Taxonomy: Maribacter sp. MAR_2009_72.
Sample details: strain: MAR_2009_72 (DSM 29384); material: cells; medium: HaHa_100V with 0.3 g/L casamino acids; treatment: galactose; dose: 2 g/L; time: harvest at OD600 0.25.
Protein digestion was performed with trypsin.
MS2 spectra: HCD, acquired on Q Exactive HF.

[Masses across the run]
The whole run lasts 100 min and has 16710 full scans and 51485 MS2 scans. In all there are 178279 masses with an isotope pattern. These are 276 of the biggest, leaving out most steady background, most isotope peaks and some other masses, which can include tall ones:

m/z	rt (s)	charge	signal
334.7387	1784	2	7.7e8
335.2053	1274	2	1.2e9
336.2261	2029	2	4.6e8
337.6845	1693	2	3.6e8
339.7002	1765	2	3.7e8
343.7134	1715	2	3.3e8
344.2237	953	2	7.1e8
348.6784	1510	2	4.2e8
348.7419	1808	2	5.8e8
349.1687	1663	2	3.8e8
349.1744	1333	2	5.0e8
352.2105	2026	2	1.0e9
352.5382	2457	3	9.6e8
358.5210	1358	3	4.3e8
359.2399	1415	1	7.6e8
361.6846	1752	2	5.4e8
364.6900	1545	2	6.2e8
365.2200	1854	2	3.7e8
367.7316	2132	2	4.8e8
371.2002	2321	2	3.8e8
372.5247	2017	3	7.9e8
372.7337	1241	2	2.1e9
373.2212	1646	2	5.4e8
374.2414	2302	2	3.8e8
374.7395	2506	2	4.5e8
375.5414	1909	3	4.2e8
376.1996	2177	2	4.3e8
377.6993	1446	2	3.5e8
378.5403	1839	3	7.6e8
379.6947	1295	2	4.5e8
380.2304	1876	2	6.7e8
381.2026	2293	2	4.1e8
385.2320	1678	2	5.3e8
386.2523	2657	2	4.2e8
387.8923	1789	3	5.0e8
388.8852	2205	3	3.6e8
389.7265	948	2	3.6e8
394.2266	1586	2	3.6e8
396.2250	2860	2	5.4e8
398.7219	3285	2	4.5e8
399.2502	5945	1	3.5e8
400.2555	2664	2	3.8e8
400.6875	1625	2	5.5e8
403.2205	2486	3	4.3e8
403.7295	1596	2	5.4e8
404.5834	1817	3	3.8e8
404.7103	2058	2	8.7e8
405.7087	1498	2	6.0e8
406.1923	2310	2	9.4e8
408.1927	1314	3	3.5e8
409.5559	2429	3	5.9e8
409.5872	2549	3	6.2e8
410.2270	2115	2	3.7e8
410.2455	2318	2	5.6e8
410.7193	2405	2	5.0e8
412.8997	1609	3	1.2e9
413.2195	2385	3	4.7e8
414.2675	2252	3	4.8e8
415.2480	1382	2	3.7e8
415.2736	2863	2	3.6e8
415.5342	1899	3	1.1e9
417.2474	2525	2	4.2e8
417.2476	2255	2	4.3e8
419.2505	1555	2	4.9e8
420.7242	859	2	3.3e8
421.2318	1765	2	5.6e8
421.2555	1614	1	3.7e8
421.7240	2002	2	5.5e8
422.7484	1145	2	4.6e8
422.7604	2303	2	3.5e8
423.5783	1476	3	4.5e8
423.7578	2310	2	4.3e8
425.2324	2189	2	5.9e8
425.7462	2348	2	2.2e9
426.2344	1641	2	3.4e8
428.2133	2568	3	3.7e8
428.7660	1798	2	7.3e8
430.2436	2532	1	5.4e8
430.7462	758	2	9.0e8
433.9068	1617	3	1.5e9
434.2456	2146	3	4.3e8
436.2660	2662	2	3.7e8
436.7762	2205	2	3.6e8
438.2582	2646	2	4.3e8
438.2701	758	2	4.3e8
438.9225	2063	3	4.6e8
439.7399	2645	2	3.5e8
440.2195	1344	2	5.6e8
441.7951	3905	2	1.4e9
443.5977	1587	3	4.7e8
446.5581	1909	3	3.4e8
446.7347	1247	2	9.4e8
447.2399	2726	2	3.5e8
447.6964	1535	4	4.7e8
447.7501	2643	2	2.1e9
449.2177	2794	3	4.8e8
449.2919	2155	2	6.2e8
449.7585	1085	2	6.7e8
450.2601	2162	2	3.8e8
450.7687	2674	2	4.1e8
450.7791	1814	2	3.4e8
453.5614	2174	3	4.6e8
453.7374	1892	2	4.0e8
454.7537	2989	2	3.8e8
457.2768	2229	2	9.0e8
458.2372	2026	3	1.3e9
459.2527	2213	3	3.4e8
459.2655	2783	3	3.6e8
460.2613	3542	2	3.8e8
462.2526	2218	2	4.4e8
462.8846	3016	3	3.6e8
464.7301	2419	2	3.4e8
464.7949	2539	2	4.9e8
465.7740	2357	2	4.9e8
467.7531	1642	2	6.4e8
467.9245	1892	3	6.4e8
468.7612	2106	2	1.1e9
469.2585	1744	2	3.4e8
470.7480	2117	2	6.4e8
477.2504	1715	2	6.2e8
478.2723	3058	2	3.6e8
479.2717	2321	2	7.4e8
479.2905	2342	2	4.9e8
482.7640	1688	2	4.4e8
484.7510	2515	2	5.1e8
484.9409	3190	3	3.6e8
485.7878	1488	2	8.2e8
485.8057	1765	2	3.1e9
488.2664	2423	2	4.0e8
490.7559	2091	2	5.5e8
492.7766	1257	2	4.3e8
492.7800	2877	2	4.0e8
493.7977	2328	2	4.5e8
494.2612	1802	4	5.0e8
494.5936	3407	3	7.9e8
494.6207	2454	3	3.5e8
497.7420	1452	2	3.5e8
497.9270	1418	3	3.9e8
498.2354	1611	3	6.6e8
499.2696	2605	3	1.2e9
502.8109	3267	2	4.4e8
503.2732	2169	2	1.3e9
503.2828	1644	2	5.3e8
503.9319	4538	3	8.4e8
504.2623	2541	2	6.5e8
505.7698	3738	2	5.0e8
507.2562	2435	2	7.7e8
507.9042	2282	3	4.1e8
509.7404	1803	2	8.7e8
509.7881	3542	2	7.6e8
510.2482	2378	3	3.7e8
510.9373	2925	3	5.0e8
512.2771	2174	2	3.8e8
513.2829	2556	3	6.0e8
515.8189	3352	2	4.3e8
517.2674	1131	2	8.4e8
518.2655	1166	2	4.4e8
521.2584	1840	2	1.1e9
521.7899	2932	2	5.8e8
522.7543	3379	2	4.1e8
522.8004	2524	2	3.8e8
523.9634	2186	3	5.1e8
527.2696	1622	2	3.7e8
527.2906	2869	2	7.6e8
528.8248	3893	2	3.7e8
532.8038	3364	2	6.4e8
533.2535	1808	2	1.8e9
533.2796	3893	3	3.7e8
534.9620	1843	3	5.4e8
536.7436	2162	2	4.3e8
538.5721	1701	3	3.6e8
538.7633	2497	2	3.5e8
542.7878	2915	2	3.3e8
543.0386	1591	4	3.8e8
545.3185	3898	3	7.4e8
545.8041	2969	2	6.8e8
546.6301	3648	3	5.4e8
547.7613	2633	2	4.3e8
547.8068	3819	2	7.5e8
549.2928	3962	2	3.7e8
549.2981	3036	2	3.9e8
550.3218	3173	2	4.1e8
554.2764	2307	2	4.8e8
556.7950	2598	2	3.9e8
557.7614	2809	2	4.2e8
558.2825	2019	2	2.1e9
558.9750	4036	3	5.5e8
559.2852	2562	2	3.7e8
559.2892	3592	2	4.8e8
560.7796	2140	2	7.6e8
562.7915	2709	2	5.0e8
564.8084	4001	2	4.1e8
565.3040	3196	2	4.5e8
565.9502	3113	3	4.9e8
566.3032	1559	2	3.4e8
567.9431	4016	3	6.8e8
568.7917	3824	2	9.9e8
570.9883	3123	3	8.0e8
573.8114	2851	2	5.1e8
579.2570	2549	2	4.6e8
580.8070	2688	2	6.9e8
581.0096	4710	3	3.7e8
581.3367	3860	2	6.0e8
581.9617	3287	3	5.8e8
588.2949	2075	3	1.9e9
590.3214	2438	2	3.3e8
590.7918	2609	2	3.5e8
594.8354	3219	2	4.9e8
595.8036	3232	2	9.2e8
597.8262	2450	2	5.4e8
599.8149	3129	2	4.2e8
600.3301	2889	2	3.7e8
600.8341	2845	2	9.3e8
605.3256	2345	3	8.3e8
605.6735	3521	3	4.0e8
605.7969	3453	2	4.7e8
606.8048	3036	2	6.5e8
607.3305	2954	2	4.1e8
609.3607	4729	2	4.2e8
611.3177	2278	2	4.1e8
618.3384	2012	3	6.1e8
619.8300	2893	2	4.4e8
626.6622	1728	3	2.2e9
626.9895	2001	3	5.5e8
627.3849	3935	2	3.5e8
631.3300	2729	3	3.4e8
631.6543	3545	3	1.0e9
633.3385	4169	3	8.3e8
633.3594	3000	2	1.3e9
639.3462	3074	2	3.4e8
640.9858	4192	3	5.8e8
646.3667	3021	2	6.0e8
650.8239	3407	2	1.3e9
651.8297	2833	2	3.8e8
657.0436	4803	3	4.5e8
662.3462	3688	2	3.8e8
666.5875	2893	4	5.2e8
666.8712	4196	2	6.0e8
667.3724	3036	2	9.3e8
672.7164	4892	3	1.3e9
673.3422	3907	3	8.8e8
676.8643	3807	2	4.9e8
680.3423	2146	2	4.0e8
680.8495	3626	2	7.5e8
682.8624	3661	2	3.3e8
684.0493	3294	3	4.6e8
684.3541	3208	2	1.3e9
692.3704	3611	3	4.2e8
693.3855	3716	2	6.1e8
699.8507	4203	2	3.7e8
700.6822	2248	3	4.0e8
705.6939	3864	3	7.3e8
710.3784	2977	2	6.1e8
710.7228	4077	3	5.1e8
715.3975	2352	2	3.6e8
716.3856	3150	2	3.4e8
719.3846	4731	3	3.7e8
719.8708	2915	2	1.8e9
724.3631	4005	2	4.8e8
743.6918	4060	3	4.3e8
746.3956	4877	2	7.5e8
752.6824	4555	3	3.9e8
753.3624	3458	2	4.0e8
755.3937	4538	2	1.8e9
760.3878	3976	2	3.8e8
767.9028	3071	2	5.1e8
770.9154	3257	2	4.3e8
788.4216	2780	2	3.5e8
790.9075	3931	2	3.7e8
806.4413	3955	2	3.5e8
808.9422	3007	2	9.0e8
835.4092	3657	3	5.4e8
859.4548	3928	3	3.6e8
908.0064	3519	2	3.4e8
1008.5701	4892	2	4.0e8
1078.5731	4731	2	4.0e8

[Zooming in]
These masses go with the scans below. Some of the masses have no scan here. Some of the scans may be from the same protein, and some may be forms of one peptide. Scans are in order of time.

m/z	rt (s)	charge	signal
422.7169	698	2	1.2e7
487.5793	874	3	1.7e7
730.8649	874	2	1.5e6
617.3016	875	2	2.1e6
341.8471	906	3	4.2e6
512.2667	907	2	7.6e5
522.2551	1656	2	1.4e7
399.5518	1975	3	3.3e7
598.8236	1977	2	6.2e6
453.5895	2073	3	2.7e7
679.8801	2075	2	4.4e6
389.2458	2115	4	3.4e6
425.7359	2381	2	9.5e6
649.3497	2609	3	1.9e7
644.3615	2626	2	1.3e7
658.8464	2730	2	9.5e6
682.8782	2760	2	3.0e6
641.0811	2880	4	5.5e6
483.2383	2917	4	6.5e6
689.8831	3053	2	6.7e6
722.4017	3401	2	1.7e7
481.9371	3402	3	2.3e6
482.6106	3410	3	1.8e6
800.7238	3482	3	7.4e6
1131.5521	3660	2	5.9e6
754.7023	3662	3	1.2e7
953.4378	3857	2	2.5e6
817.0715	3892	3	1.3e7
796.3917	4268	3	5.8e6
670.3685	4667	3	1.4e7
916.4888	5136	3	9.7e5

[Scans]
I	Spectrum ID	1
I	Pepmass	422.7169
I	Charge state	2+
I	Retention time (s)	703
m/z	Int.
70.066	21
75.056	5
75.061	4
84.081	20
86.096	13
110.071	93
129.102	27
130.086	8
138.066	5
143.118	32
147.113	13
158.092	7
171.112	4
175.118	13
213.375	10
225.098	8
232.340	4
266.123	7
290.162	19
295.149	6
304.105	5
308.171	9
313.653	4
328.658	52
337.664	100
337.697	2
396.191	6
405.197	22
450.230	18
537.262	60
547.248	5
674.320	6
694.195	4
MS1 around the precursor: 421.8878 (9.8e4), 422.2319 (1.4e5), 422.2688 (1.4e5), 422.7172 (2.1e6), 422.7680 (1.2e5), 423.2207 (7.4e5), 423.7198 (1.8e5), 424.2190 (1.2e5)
Likeliest peptide: none found

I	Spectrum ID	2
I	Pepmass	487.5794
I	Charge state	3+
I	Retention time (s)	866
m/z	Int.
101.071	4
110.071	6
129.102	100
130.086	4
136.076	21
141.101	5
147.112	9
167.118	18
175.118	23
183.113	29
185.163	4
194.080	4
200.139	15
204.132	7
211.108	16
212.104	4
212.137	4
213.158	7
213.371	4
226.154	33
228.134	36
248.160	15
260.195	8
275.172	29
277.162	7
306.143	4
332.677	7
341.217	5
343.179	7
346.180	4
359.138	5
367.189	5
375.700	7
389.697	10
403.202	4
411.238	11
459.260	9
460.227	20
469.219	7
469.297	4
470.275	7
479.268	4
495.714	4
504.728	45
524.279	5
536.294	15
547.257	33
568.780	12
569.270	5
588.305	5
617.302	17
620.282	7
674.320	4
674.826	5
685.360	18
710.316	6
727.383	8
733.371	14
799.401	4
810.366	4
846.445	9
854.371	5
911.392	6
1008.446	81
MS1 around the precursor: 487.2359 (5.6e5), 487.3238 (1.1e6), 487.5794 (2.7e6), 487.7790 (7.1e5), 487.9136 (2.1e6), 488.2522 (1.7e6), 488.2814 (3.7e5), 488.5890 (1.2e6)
Likeliest peptide: LNPKPGGSYSGNNR [near certain]
Matched peaks: y1 at 175.118, y3 at 403.202, y4 at 460.227, y5 at 547.257, y6 at 710.316, y8 at 854.371, y9 at 911.392, y10 at 1008.446, y10^2 at 504.728, y11^2 at 568.780, y12^2 at 617.302, y13^2 at 674.320, b2 at 228.134, b2-NH3 at 211.108, a2 at 200.139, internal-NP at 212.104, internal-PK at 226.154, internal-PKPGGS at 524.279, immonium Y at 136.076, y13^2 iso1 at 674.826
Another precursor seems to contribute: REIHQNPELGNR/3 at m/z 488.25, with y3 at 346.180, b4 at 536.294, y5 at 588.305, y6 at 685.360, y7 at 799.401

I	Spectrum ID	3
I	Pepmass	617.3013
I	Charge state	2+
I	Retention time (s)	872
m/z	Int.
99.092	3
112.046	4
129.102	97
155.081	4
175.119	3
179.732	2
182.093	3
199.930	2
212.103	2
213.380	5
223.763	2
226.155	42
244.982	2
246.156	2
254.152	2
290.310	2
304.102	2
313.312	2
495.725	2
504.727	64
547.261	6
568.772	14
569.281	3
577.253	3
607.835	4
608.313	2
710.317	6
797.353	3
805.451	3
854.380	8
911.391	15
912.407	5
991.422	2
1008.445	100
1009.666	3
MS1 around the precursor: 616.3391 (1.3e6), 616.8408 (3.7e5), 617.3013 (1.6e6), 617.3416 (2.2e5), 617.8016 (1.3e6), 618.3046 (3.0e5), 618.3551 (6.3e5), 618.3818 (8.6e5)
Against scan 2, this peptide measures about 227.13 Da lighter. The two peak together, so the shorter may have broken off the longer in the ion source. The peaks in common include scan 2's y1, y5, y6, y8, y9, y10, y10^2 and y11^2.
Likeliest peptide: PKPGGSYSGNNR [near certain]
Matched peaks: y1 at 175.119, y5 at 547.261, y6 at 710.317, y7 at 797.353, y8 at 854.380, y9 at 911.391, y10 at 1008.445, y10^2 at 504.727, y11^2 at 568.772, b2 at 226.155, y10-NH3 at 991.422, y10-H2O^2 at 495.725, internal-PG at 155.081, internal-PGG at 212.103

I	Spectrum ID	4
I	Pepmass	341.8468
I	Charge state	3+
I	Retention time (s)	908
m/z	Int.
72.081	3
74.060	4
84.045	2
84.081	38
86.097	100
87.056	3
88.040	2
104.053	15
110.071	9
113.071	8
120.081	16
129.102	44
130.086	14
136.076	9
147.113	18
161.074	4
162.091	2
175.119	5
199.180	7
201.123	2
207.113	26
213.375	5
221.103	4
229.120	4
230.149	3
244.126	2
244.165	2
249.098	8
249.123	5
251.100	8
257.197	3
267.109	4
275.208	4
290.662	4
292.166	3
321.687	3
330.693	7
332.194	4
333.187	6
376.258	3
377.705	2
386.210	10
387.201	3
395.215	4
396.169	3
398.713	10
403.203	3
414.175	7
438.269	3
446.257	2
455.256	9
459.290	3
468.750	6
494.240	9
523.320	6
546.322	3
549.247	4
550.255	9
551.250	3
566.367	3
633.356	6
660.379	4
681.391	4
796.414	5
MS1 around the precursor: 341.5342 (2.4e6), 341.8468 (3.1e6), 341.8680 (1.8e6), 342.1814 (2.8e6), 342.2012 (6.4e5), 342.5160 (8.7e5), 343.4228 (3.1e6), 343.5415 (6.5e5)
Likeliest peptide: SFEHFTKK [near certain]
Matched peaks: y1 at 147.113, y1^2 at 74.060, y2 at 275.208, y3 at 376.258, y4 at 523.320, y5 at 660.379, y5^2 at 330.693, y6^2 at 395.215, y7^2 at 468.750, y1-H2O at 129.102, y1-NH3 at 130.086, y2-H2O at 257.197, y5-H2O^2 at 321.687, y6-H2O^2 at 386.210, a2 at 207.113, internal-FEH-H2O at 396.169, internal-FEH at 414.175, immonium E-H2O at 84.045, immonium K-NH3 at 84.081, immonium H at 110.071, immonium F at 120.081

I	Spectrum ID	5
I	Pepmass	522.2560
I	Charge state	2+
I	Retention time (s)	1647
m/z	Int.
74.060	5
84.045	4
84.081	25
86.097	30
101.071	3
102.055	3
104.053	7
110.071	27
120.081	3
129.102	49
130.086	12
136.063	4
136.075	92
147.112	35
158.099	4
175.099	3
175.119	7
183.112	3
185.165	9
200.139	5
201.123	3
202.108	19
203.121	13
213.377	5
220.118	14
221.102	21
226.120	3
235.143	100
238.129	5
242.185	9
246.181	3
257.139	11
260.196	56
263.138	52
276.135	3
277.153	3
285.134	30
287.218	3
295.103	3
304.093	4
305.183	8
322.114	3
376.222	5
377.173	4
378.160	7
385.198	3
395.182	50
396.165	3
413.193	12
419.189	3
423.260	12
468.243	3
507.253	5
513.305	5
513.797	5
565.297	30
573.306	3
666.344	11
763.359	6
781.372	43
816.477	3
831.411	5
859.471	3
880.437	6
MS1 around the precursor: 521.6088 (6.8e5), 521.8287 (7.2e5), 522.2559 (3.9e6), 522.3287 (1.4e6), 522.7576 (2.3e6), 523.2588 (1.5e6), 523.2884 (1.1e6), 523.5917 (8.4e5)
Likeliest peptide: YVDTPYGTK [near certain]
Matched peaks: y1 at 147.112, y3 at 305.183, y4 at 468.243, y5 at 565.297, y6 at 666.344, y7 at 781.372, y8 at 880.437, b2 at 263.138, b3 at 378.160, y1-H2O at 129.102, y1-NH3 at 130.086, y7-H2O at 763.359, a2 at 235.143, internal-TPYG at 419.189, immonium T at 74.060, immonium K-NH3 at 84.081, immonium Y at 136.075

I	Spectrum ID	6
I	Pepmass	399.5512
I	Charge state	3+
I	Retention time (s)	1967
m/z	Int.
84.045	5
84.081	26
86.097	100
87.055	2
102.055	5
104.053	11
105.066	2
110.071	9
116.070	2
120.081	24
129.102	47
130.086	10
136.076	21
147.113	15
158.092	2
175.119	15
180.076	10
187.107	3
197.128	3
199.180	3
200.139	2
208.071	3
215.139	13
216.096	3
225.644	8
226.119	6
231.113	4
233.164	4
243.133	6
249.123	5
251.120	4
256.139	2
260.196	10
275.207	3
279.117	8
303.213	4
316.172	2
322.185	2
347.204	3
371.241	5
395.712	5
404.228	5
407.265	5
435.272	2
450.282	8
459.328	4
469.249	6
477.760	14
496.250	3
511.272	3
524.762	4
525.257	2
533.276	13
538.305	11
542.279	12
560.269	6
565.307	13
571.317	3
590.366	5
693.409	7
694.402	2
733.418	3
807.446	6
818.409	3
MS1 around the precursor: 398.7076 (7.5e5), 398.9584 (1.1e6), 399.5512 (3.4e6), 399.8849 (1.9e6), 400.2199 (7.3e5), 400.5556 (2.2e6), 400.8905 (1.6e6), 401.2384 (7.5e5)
Likeliest peptide: SQKDTVMFIK [very likely]
Matched peaks: y1 at 147.113, y2 at 260.196, y3 at 407.265, y4 at 538.305, b2 at 216.096, b5 at 560.269, y1-H2O at 129.102, y1-NH3 at 130.086, immonium Q-NH3 at 84.045, immonium K-NH3 at 84.081, immonium L/I at 86.097, immonium M at 104.053, immonium F at 120.081

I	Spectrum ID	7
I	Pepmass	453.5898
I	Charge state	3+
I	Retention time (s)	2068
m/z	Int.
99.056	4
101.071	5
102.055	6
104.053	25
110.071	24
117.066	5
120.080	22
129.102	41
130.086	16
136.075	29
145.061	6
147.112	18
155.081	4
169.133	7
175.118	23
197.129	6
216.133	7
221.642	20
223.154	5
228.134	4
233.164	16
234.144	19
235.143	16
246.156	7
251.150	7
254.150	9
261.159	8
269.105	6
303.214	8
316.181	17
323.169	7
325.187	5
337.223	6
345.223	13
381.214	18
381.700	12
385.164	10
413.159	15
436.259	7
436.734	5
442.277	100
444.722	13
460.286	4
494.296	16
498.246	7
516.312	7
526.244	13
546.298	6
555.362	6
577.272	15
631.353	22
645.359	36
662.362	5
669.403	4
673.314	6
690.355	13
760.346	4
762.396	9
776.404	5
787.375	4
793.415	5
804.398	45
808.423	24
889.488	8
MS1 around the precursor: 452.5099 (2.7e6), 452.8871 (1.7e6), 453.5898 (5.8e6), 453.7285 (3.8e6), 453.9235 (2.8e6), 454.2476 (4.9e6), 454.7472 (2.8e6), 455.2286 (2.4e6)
Likeliest peptide: YREQLNIPVAR [near certain]
Matched peaks: y1 at 175.118, y2 at 246.156, y3 at 345.223, y4 at 442.277, y4^2 at 221.642, y5 at 555.362, y6 at 669.403, b4 at 577.272, b5 at 690.355, b6 at 804.398, b6-NH3 at 787.375, a5 at 662.362, a6 at 776.404, internal-NIP at 325.187, immonium Q at 101.071, immonium E at 102.055, immonium Y at 136.075

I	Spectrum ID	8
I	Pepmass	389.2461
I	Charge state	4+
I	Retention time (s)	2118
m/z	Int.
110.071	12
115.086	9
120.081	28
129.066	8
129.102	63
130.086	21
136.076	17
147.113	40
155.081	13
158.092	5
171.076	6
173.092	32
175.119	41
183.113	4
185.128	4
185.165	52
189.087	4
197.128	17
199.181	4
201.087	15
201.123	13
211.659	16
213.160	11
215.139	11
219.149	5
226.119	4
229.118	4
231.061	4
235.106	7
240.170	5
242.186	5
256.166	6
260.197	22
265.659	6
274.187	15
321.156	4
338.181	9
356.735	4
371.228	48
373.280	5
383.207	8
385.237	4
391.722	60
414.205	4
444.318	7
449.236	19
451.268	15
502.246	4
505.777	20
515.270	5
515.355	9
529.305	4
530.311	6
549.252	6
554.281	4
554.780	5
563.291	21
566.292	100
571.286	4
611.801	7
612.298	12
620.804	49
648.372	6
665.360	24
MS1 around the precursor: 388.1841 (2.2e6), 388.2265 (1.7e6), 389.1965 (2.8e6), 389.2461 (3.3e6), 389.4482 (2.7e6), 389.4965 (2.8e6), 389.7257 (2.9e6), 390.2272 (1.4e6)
Likeliest peptide: KKPLTDDKLAAILK [very likely]
Matched peaks: y1 at 147.113, y2 at 260.197, y3 at 373.280, y4 at 444.318, y5 at 515.355, b2^2 at 129.102, y1-NH3 at 130.086, y2-H2O at 242.186, b2-NH3 at 240.170

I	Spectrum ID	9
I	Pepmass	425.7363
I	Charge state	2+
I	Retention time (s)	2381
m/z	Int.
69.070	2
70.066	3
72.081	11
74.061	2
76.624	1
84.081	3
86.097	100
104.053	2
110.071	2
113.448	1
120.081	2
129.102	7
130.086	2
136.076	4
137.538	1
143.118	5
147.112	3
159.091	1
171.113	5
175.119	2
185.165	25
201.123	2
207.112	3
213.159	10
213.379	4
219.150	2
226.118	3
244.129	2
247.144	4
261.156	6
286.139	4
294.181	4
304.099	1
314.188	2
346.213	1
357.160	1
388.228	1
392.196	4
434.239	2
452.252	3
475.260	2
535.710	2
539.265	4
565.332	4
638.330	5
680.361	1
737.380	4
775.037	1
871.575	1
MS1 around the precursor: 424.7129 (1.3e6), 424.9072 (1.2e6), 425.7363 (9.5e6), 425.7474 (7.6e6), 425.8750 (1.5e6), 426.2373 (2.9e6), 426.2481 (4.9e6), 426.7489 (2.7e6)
Likeliest peptide: LGDIGTFK [near certain]
Matched peaks: y1 at 147.112, y2 at 294.181, y4 at 452.252, y5 at 565.332, y6 at 680.361, y7 at 737.380, b2 at 171.113, b3 at 286.139, y1-H2O at 129.102, y1-NH3 at 130.086, y4-H2O at 434.239, a2 at 143.118, immonium T at 74.061, immonium K-NH3 at 84.081, immonium L/I at 86.097, immonium F at 120.081

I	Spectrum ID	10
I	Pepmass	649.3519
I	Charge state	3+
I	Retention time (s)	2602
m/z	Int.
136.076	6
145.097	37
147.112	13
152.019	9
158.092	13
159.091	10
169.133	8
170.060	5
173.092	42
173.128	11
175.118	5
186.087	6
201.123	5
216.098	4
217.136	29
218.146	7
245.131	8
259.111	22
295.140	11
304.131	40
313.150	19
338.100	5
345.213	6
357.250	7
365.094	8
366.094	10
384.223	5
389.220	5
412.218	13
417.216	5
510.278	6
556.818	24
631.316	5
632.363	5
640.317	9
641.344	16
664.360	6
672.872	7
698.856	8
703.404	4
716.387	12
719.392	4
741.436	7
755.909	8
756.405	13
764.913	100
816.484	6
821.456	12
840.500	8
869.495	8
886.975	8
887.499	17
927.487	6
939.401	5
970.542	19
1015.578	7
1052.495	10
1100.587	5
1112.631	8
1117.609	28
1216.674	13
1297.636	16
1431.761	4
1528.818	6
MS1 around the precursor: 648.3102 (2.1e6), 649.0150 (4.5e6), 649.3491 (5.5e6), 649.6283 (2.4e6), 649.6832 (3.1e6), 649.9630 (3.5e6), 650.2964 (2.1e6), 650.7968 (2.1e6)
Likeliest peptide: TAMIPSQVFTQNNRPIK at M+1 [near certain]
Matched peaks: y1 at 147.112, y3 at 357.250, y6 at 741.436, y7 at 869.495, y8 at 970.542, y9 at 1117.609, y10 at 1216.674, y11^2 at 672.872, y12 at 1431.761, y12^2 at 716.387, y13 at 1528.818, y13^2 at 764.913, y14^2 at 821.456, y15^2 at 886.975, b2 at 173.092, b3 at 304.131, b4 at 417.216, y9-NH3 at 1100.587, y11-NH3^2 at 664.360, y13-H2O^2 at 755.909, y13-NH3^2 at 756.405, a2 at 145.097, a4 at 389.220, internal-SQ at 216.098, internal-MI-CO at 217.136, internal-MI at 245.131, internal-PSQ-H2O at 295.140, internal-PSQ at 313.150, internal-PSQV at 412.218

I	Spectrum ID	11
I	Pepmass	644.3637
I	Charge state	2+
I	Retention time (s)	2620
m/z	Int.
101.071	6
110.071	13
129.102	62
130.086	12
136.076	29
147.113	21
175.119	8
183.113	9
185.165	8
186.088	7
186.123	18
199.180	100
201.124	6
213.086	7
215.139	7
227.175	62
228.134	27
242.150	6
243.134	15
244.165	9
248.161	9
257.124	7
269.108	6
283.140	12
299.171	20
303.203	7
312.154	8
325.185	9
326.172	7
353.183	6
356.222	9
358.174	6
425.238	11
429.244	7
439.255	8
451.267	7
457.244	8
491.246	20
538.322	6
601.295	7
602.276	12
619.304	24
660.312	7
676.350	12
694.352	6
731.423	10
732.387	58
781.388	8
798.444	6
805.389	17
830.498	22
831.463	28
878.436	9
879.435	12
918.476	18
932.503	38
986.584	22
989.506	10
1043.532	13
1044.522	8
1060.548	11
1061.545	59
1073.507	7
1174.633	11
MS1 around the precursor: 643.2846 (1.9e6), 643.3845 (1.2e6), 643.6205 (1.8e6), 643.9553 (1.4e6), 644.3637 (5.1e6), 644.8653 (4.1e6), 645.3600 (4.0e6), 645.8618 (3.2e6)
Likeliest peptide: ILETVIQNETK [near certain]
Matched peaks: y1 at 147.113, y2 at 248.161, y4 at 491.246, y5 at 619.304, y6 at 732.387, y7 at 831.463, y8 at 932.503, y9 at 1061.545, y10 at 1174.633, b2 at 227.175, b3 at 356.222, y1-H2O at 129.102, y1-NH3 at 130.086, y5-H2O at 601.295, y5-NH3 at 602.276, y9-H2O at 1043.532, y9-NH3 at 1044.522, b4-H2O at 439.255, b5-H2O at 538.322, a2 at 199.180, internal-TV-H2O at 183.113, internal-TV at 201.124, internal-LE-CO at 215.139, internal-IQ at 242.150, internal-LE at 243.134, immonium Q at 101.071

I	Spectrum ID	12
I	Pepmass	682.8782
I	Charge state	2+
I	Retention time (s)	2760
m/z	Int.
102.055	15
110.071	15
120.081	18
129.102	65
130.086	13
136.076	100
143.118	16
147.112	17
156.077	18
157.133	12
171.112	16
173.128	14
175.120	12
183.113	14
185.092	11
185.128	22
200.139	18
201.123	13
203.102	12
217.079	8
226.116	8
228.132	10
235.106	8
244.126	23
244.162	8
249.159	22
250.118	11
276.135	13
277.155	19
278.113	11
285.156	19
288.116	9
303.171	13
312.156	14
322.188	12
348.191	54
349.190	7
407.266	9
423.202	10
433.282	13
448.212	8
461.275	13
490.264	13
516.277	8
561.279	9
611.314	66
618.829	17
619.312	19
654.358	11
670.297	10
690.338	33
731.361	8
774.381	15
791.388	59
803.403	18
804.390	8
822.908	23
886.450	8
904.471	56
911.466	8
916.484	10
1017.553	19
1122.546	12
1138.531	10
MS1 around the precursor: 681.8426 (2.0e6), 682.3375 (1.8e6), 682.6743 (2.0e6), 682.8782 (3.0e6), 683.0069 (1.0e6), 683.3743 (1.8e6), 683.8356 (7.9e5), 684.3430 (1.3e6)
Likeliest peptide: LAYLLTAENQTK [near certain]
Matched peaks: y1 at 147.112, y4 at 490.264, y6 at 690.338, y7 at 791.388, y8 at 904.471, y9 at 1017.553, b2 at 185.128, b3 at 348.191, b4 at 461.275, y1-H2O at 129.102, y1-NH3 at 130.086, a2 at 157.133, a4 at 433.282, immonium E at 102.055, immonium Y at 136.076

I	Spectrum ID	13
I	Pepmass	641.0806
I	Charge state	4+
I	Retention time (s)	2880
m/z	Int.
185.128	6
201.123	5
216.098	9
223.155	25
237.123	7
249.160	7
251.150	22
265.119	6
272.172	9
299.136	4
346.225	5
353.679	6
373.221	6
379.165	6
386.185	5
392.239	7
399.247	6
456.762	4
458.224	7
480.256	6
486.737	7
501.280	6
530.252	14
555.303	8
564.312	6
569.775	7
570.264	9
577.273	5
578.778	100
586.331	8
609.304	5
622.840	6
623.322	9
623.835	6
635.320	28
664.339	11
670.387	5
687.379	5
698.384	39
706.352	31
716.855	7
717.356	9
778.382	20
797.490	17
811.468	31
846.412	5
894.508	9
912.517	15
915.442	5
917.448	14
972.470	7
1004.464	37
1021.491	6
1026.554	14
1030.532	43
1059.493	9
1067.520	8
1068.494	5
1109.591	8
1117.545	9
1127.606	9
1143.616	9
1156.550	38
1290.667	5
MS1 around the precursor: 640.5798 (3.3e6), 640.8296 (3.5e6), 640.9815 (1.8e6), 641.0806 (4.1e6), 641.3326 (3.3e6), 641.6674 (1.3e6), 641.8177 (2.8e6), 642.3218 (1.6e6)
Likeliest peptide: ALLRDEITNTYLPSGHNYQTPR at M+2 [near certain]
Matched peaks: y2 at 272.172, y3 at 373.221, y4 at 501.280, y5 at 664.339, y6 at 778.382, y7 at 915.442, y7^2 at 458.224, y8 at 972.470, y8^2 at 486.737, y9 at 1059.493, y9^2 at 530.252, y10 at 1156.550, y10^2 at 578.778, y10^3 at 386.185, y11^2 at 635.320, y12^2 at 716.855, b2 at 185.128, b6 at 698.384, b7 at 811.468, b8 at 912.517, b8^2 at 456.762, b9 at 1026.554, b10 at 1127.606, b10^2 at 564.312, b11 at 1290.667, y10-H2O^2 at 569.775, y10-NH3^2 at 570.264, b8-H2O at 894.508, b10-H2O at 1109.591, b10-H2O^2 at 555.303, b18-NH3^2 at 1021.491, a6 at 670.387, internal-TN at 216.098, internal-TY-CO at 237.123, internal-TY at 265.119, y12^2 iso1 at 717.356

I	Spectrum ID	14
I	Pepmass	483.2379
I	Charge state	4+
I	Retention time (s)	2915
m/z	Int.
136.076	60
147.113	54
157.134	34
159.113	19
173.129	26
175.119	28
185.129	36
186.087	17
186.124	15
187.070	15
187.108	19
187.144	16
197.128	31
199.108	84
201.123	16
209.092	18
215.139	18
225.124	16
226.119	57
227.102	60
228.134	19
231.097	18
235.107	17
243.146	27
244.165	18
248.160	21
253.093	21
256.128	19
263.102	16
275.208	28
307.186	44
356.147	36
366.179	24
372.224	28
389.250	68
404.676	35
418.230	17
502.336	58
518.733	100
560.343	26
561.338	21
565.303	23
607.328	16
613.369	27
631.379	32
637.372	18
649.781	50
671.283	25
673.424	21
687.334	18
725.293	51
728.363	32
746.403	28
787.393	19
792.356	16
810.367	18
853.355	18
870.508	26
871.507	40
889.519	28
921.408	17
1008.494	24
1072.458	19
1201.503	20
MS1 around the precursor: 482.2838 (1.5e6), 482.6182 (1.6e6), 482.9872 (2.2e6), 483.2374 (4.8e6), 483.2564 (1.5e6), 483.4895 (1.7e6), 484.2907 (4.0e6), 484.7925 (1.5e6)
Likeliest peptide: PEESIDHIDFDELNKK at M+1 [near certain]
Matched peaks: y1 at 147.113, y2 at 275.208, y3 at 389.250, y4 at 502.336, y5 at 631.379, y6 at 746.403, y8 at 1008.494, y11^2 at 687.334, y13^2 at 787.393, b2 at 227.102, b3 at 356.147, b6 at 671.283, b7^2 at 404.676, b9^2 at 518.733, b11^2 at 649.781, y3-NH3 at 372.224, y5-H2O at 613.369, y5-H2O^2 at 307.186, b2-H2O at 209.092, a2 at 199.108, internal-SI-CO at 173.129, internal-SI at 201.123, internal-LN at 228.134, internal-DF-CO at 235.107, internal-NK at 243.146, internal-DH at 253.093, internal-DF at 263.102, internal-IDH at 366.179

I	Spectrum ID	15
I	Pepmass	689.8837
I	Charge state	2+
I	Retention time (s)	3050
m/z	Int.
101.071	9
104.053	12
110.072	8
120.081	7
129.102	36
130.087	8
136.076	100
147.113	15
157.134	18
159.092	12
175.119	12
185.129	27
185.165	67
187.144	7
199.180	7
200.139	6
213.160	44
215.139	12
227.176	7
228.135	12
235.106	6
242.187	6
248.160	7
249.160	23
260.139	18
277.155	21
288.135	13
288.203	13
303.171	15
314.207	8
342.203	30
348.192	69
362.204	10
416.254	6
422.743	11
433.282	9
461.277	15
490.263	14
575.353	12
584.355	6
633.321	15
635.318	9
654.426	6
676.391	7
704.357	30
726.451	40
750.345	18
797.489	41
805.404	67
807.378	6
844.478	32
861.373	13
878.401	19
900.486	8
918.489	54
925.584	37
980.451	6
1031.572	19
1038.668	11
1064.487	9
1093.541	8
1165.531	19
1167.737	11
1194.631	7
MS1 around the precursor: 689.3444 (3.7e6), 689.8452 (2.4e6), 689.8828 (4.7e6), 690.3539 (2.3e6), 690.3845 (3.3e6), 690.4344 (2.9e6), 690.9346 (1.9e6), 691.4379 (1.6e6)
Against scan 12, this peptide measures about 14.01 Da heavier. The peaks in common include that scan's b2, b3, b4, y1 and y4. Moved by the same mass: that scan's y6 to 704.357, y7 to 805.404, y8 to 918.489, y9 to 1031.572.
Likeliest peptide: LAYLLTAE(+14.02)NQTK [very likely]
Matched peaks: y1 at 147.113, y2 at 248.160, y4 at 490.263, y5 at 633.321, y6 at 704.357, y7 at 805.404, y8 at 918.489, y9 at 1031.572, y10 at 1194.631, b2 at 185.129, b3 at 348.192, b4 at 461.277, y1-H2O at 129.102, y1-NH3 at 130.087, y8-H2O at 900.486, a2 at 157.134, a4 at 433.282, immonium Q at 101.071, immonium Y at 136.076

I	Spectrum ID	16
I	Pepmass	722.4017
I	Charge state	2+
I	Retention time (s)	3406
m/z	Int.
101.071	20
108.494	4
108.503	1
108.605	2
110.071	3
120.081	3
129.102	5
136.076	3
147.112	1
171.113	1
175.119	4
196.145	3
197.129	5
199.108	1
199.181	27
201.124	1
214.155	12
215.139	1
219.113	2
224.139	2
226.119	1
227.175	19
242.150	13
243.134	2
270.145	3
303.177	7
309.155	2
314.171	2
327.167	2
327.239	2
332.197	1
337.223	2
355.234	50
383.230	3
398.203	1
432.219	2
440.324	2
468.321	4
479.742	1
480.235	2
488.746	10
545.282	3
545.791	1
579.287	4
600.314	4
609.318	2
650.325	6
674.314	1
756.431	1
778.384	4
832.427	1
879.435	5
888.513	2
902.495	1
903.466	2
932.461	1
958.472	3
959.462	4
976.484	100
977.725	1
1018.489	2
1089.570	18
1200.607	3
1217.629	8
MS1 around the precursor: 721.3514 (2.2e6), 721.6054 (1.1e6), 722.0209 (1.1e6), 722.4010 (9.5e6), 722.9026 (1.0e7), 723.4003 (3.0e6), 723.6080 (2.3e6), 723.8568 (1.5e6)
Likeliest peptide: LIQLPTQAFEQR [near certain]
Matched peaks: y1 at 175.119, y2 at 303.177, y3 at 432.219, y4 at 579.287, y5 at 650.325, y6 at 778.384, y7 at 879.435, y8 at 976.484, y8^2 at 488.746, y9 at 1089.570, y10 at 1217.629, y10^2 at 609.318, b2 at 227.175, b3 at 355.234, b4 at 468.321, y8-H2O at 958.472, y8-NH3 at 959.462, y8-H2O^2 at 479.742, y8-NH3^2 at 480.235, y10-NH3 at 1200.607, y10-H2O^2 at 600.314, b3-H2O at 337.223, a2 at 199.181, a3 at 327.239, a4 at 440.324, internal-PT-CO at 171.113, internal-PT at 199.108, internal-IQ-CO at 214.155, internal-AF at 219.113, internal-IQ at 242.150, internal-PTQ-H2O at 309.155, internal-PTQ at 327.167, internal-PTQA at 398.203, internal-PTQAFE at 674.314, immonium Q at 101.071, immonium F at 120.081

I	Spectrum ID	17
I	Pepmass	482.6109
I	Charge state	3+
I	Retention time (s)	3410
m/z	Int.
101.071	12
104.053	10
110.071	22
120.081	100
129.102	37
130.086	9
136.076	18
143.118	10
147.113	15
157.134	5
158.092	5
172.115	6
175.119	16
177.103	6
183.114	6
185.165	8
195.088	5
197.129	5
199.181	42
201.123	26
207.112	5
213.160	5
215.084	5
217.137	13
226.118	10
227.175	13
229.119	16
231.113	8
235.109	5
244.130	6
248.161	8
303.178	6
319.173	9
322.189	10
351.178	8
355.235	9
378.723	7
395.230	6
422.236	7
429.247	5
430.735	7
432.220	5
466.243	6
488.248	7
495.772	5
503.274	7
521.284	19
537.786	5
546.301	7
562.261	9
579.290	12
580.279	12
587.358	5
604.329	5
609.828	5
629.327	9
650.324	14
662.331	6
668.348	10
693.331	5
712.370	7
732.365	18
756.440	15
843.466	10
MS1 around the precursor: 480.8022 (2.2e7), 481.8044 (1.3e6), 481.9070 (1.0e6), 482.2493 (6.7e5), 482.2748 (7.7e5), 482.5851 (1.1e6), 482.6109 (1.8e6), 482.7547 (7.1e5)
Likeliest peptide: LIQLPTQAFEQR at M+2 [very likely]
Matched peaks: y1 at 175.119, y2 at 303.178, y3 at 432.220, y4 at 579.290, y5 at 650.324, b2 at 227.175, b3 at 355.235, y1-NH3 at 158.092, y4-NH3 at 562.261, a2 at 199.181, immonium Q at 101.071, immonium F at 120.081

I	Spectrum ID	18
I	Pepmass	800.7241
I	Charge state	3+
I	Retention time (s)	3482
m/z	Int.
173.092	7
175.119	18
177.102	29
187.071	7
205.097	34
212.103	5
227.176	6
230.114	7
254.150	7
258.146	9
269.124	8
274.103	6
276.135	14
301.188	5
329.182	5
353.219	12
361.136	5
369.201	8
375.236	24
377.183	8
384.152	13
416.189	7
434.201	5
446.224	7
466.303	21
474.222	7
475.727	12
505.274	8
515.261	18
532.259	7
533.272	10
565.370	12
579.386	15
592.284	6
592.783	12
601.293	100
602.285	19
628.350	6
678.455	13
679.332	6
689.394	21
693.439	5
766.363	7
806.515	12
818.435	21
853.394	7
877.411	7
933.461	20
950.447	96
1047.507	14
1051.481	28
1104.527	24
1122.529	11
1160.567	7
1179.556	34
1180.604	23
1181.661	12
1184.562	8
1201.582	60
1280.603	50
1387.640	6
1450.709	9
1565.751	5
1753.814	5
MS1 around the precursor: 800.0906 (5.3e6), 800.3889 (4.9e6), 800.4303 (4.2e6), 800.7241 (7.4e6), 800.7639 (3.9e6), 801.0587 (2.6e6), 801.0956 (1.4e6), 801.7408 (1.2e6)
Likeliest peptide: GFATGVISTDGITGATPSSFYGHR at M+1 [near certain]
Matched peaks: y1 at 175.119, y3 at 369.201, y4 at 532.259, y5 at 679.332, y6 at 766.363, y7 at 853.394, y8 at 950.447, y8^2 at 475.727, y10 at 1122.529, y11 at 1179.556, y12 at 1280.603, y14 at 1450.709, y17 at 1753.814, y17^2 at 877.411, b2 at 205.097, b3 at 276.135, b4 at 377.183, b5 at 434.201, b6 at 533.272, y10-H2O at 1104.527, b5-H2O at 416.189, b6-H2O at 515.261, b7-H2O at 628.350, a2 at 177.102, a6 at 505.274, internal-AT at 173.092, internal-ATG-H2O at 212.103, internal-ATG at 230.114, internal-TGV at 258.146, internal-TDG at 274.103, internal-ATGV at 329.182, internal-STDG at 361.136

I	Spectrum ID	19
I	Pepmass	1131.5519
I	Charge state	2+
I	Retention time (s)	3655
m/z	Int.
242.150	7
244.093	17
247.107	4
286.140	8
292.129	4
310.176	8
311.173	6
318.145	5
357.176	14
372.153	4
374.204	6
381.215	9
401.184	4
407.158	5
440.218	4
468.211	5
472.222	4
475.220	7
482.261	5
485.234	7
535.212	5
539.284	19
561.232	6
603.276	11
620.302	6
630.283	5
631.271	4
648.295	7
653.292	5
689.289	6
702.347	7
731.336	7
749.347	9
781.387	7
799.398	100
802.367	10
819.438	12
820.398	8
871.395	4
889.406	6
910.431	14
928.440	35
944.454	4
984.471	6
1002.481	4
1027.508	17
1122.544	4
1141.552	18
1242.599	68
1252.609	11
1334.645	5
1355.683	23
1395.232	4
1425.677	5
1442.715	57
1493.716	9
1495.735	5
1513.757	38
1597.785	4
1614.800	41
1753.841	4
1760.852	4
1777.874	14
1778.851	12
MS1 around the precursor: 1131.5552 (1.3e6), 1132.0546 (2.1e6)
Likeliest peptide: AGIDQYTASITNVEPYGTAYK [near certain]
Matched peaks: y2 at 310.176, y3 at 381.215, y4 at 482.261, y5 at 539.284, y6 at 702.347, y7 at 799.398, y8 at 928.440, y9 at 1027.508, y10 at 1141.552, y11 at 1242.599, y12 at 1355.683, y13 at 1442.715, y14 at 1513.757, y15 at 1614.800, y16 at 1777.874, b3 at 242.150, b4 at 357.176, b5 at 485.234, b6 at 648.295, b7 at 749.347, b13 at 1334.645, y7-H2O at 781.387, y8-H2O at 910.431, y13-NH3 at 1425.677, y14-H2O at 1495.735, y15-NH3 at 1597.785, y16-NH3 at 1760.852, y17-H2O^2 at 944.454, b5-NH3 at 468.211, b6-H2O at 630.283, b6-NH3 at 631.271, b7-H2O at 731.336, b8-H2O at 802.367, b9-H2O at 889.406, b10-H2O at 1002.481, a6 at 620.302, precursor-H2O^2 at 1122.544, internal-DQ at 244.093, internal-GID at 286.140, internal-QY at 292.129, internal-PYG at 318.145, internal-DQY at 407.158, internal-PYGTAY at 653.292

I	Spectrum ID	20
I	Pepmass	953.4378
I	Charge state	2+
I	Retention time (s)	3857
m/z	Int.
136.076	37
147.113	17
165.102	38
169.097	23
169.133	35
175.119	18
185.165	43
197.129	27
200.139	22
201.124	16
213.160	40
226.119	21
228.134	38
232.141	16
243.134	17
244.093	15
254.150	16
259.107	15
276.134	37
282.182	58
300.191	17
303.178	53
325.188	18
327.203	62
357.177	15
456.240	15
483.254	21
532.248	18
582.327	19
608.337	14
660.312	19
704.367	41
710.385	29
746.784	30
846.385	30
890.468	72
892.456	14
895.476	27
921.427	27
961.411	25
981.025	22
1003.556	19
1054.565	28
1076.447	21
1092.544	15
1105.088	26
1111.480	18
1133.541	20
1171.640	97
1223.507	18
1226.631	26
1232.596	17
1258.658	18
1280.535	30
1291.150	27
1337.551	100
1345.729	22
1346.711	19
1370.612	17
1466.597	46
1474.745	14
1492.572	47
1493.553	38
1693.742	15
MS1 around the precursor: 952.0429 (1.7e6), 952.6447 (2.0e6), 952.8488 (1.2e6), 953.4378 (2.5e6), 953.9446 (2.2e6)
Likeliest peptide: VINLEGGFDDWQNDQR [near certain]
Matched peaks: y1 at 175.119, y2 at 303.178, y4 at 532.248, y5 at 660.312, y6 at 846.385, y7 at 961.411, y8 at 1076.447, y9 at 1223.507, y10 at 1280.535, y11 at 1337.551, y12 at 1466.597, b2 at 213.160, b3 at 327.203, b6-H2O at 608.337, a2 at 185.165, internal-EGG at 244.093, internal-NLE at 357.177

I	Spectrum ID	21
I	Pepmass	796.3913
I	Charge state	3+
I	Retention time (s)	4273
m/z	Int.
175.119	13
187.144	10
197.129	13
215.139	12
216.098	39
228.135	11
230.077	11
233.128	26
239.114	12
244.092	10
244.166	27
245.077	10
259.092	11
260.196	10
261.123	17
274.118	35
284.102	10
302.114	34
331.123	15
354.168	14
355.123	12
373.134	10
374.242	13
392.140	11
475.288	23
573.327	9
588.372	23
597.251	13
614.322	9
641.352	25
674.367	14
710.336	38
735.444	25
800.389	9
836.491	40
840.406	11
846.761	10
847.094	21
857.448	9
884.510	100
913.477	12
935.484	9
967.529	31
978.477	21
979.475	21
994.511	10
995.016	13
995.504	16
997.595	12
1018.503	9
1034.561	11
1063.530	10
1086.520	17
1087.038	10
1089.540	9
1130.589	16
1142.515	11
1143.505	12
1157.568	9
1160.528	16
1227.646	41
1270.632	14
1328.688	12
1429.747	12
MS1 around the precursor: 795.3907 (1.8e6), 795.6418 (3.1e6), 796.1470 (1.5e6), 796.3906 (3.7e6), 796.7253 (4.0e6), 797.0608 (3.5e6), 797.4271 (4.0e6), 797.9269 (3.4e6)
Likeliest peptide: TNDEFITHTTPYMTFLTNIK [near certain]
Matched peaks: y2 at 260.196, y3 at 374.242, y4 at 475.288, y5 at 588.372, y6 at 735.444, y7 at 836.491, y8 at 967.529, y9 at 1130.589, y10 at 1227.646, y10^2 at 614.322, y11 at 1328.688, y12 at 1429.747, y18^2 at 1086.520, b2 at 216.098, b3 at 331.123, b10 at 1160.528, b10-H2O at 1142.515, b10-NH3 at 1143.505

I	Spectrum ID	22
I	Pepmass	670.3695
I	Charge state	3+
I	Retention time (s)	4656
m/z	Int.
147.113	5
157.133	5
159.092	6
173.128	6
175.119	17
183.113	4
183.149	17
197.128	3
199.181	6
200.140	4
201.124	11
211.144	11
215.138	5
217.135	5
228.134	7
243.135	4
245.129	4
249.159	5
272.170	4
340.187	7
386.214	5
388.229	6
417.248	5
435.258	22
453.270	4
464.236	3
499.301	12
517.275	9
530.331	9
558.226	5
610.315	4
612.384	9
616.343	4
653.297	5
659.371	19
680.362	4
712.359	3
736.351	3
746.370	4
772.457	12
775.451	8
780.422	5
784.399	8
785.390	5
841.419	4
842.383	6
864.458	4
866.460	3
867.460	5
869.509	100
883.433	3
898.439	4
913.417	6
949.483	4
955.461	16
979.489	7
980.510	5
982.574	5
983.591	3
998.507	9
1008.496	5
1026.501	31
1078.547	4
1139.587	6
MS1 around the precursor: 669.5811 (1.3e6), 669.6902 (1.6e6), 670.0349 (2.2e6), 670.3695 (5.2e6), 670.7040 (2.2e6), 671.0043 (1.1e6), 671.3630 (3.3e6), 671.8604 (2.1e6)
Likeliest peptide: none found

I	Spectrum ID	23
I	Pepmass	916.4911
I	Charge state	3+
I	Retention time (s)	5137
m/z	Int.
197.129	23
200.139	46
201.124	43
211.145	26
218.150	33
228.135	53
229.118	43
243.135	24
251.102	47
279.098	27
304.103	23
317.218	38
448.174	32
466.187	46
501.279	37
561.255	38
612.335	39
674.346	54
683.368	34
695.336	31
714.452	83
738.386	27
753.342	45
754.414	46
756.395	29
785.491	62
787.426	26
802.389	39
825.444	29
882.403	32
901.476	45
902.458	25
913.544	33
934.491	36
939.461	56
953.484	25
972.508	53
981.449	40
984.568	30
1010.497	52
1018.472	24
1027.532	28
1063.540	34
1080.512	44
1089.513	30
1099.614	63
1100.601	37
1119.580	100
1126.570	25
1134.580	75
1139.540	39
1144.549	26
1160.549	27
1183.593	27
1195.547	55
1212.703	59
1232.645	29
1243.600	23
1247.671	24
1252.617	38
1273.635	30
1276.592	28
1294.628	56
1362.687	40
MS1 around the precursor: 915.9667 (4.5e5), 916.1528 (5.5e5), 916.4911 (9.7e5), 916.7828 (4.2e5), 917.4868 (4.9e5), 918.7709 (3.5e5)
Likeliest peptide: no peptide assigned

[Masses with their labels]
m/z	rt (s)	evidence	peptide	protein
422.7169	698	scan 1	no label	-
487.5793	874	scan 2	LNPKPGGSYSGNNR	RNA polymerase sigma-54 factor (A0A1H4MRE8)
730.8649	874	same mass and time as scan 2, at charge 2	LNPKPGGSYSGNNR	RNA polymerase sigma-54 factor (A0A1H4MRE8)
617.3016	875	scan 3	PKPGGSYSGNNR	RNA polymerase sigma-54 factor (A0A1H4MRE8)
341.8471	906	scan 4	SFEHFTKK	RNA polymerase sigma-54 factor (A0A1H4MRE8)
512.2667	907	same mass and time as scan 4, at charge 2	SFEHFTKK	RNA polymerase sigma-54 factor (A0A1H4MRE8)
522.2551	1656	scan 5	YVDTPYGTK	RNA polymerase sigma-54 factor (A0A1H4MRE8)
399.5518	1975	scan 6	SQKDTVMFIK	RNA polymerase sigma-54 factor (A0A1H4MRE8)
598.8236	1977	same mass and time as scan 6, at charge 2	SQKDTVMFIK	RNA polymerase sigma-54 factor (A0A1H4MRE8)
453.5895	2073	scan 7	YREQLNIPVAR	RNA polymerase sigma-54 factor (A0A1H4MRE8)
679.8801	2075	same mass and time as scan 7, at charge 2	YREQLNIPVAR	RNA polymerase sigma-54 factor (A0A1H4MRE8)
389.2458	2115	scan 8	KKPLTDDKLAAILK	RNA polymerase sigma-54 factor (A0A1H4MRE8)
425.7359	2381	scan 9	LGDIGTFK	-
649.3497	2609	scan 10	TAMIPSQVFTQNNRPIK at M+1	-
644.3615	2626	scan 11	ILETVIQNETK	RNA polymerase sigma-54 factor (A0A1H4MRE8)
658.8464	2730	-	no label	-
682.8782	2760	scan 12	LAYLLTAENQTK	-
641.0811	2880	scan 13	ALLRDEITNTYLPSGHNYQTPR at M+2	-
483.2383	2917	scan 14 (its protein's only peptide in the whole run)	PEESIDHIDFDELNKK at M+1	Glycoside hydrolase family 43 protein (A0ABU7IPN6) (rests on one peptide)
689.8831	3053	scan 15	LAYLLTAE(+14.02)NQTK	-
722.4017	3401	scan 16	LIQLPTQAFEQR	RNA polymerase sigma-54 factor (A0A1H4MRE8)
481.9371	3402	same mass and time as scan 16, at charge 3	LIQLPTQAFEQR	RNA polymerase sigma-54 factor (A0A1H4MRE8)
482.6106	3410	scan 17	LIQLPTQAFEQR at M+2	RNA polymerase sigma-54 factor (A0A1H4MRE8)
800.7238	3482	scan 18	GFATGVISTDGITGATPSSFYGHR at M+1	-
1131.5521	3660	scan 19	AGIDQYTASITNVEPYGTAYK	-
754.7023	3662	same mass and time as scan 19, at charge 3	AGIDQYTASITNVEPYGTAYK	-
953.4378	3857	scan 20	VINLEGGFDDWQNDQR	-
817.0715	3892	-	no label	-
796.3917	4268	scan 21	TNDEFITHTTPYMTFLTNIK	-
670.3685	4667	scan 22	no label	-
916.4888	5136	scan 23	no label	-

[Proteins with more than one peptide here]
- Scans 2, 3, 4, 5, 6, 7, 8, 11, 16 and 17: 9 peptides of RNA polymerase sigma-54 factor (SAMN05192540_1713, A0A1H4MRE8, Maribacter dokdonensis). These scans cover residues 24-35, 221-228, 254-267, 319-328, 398-406, 432-456 and 470-480 of its 485 residues.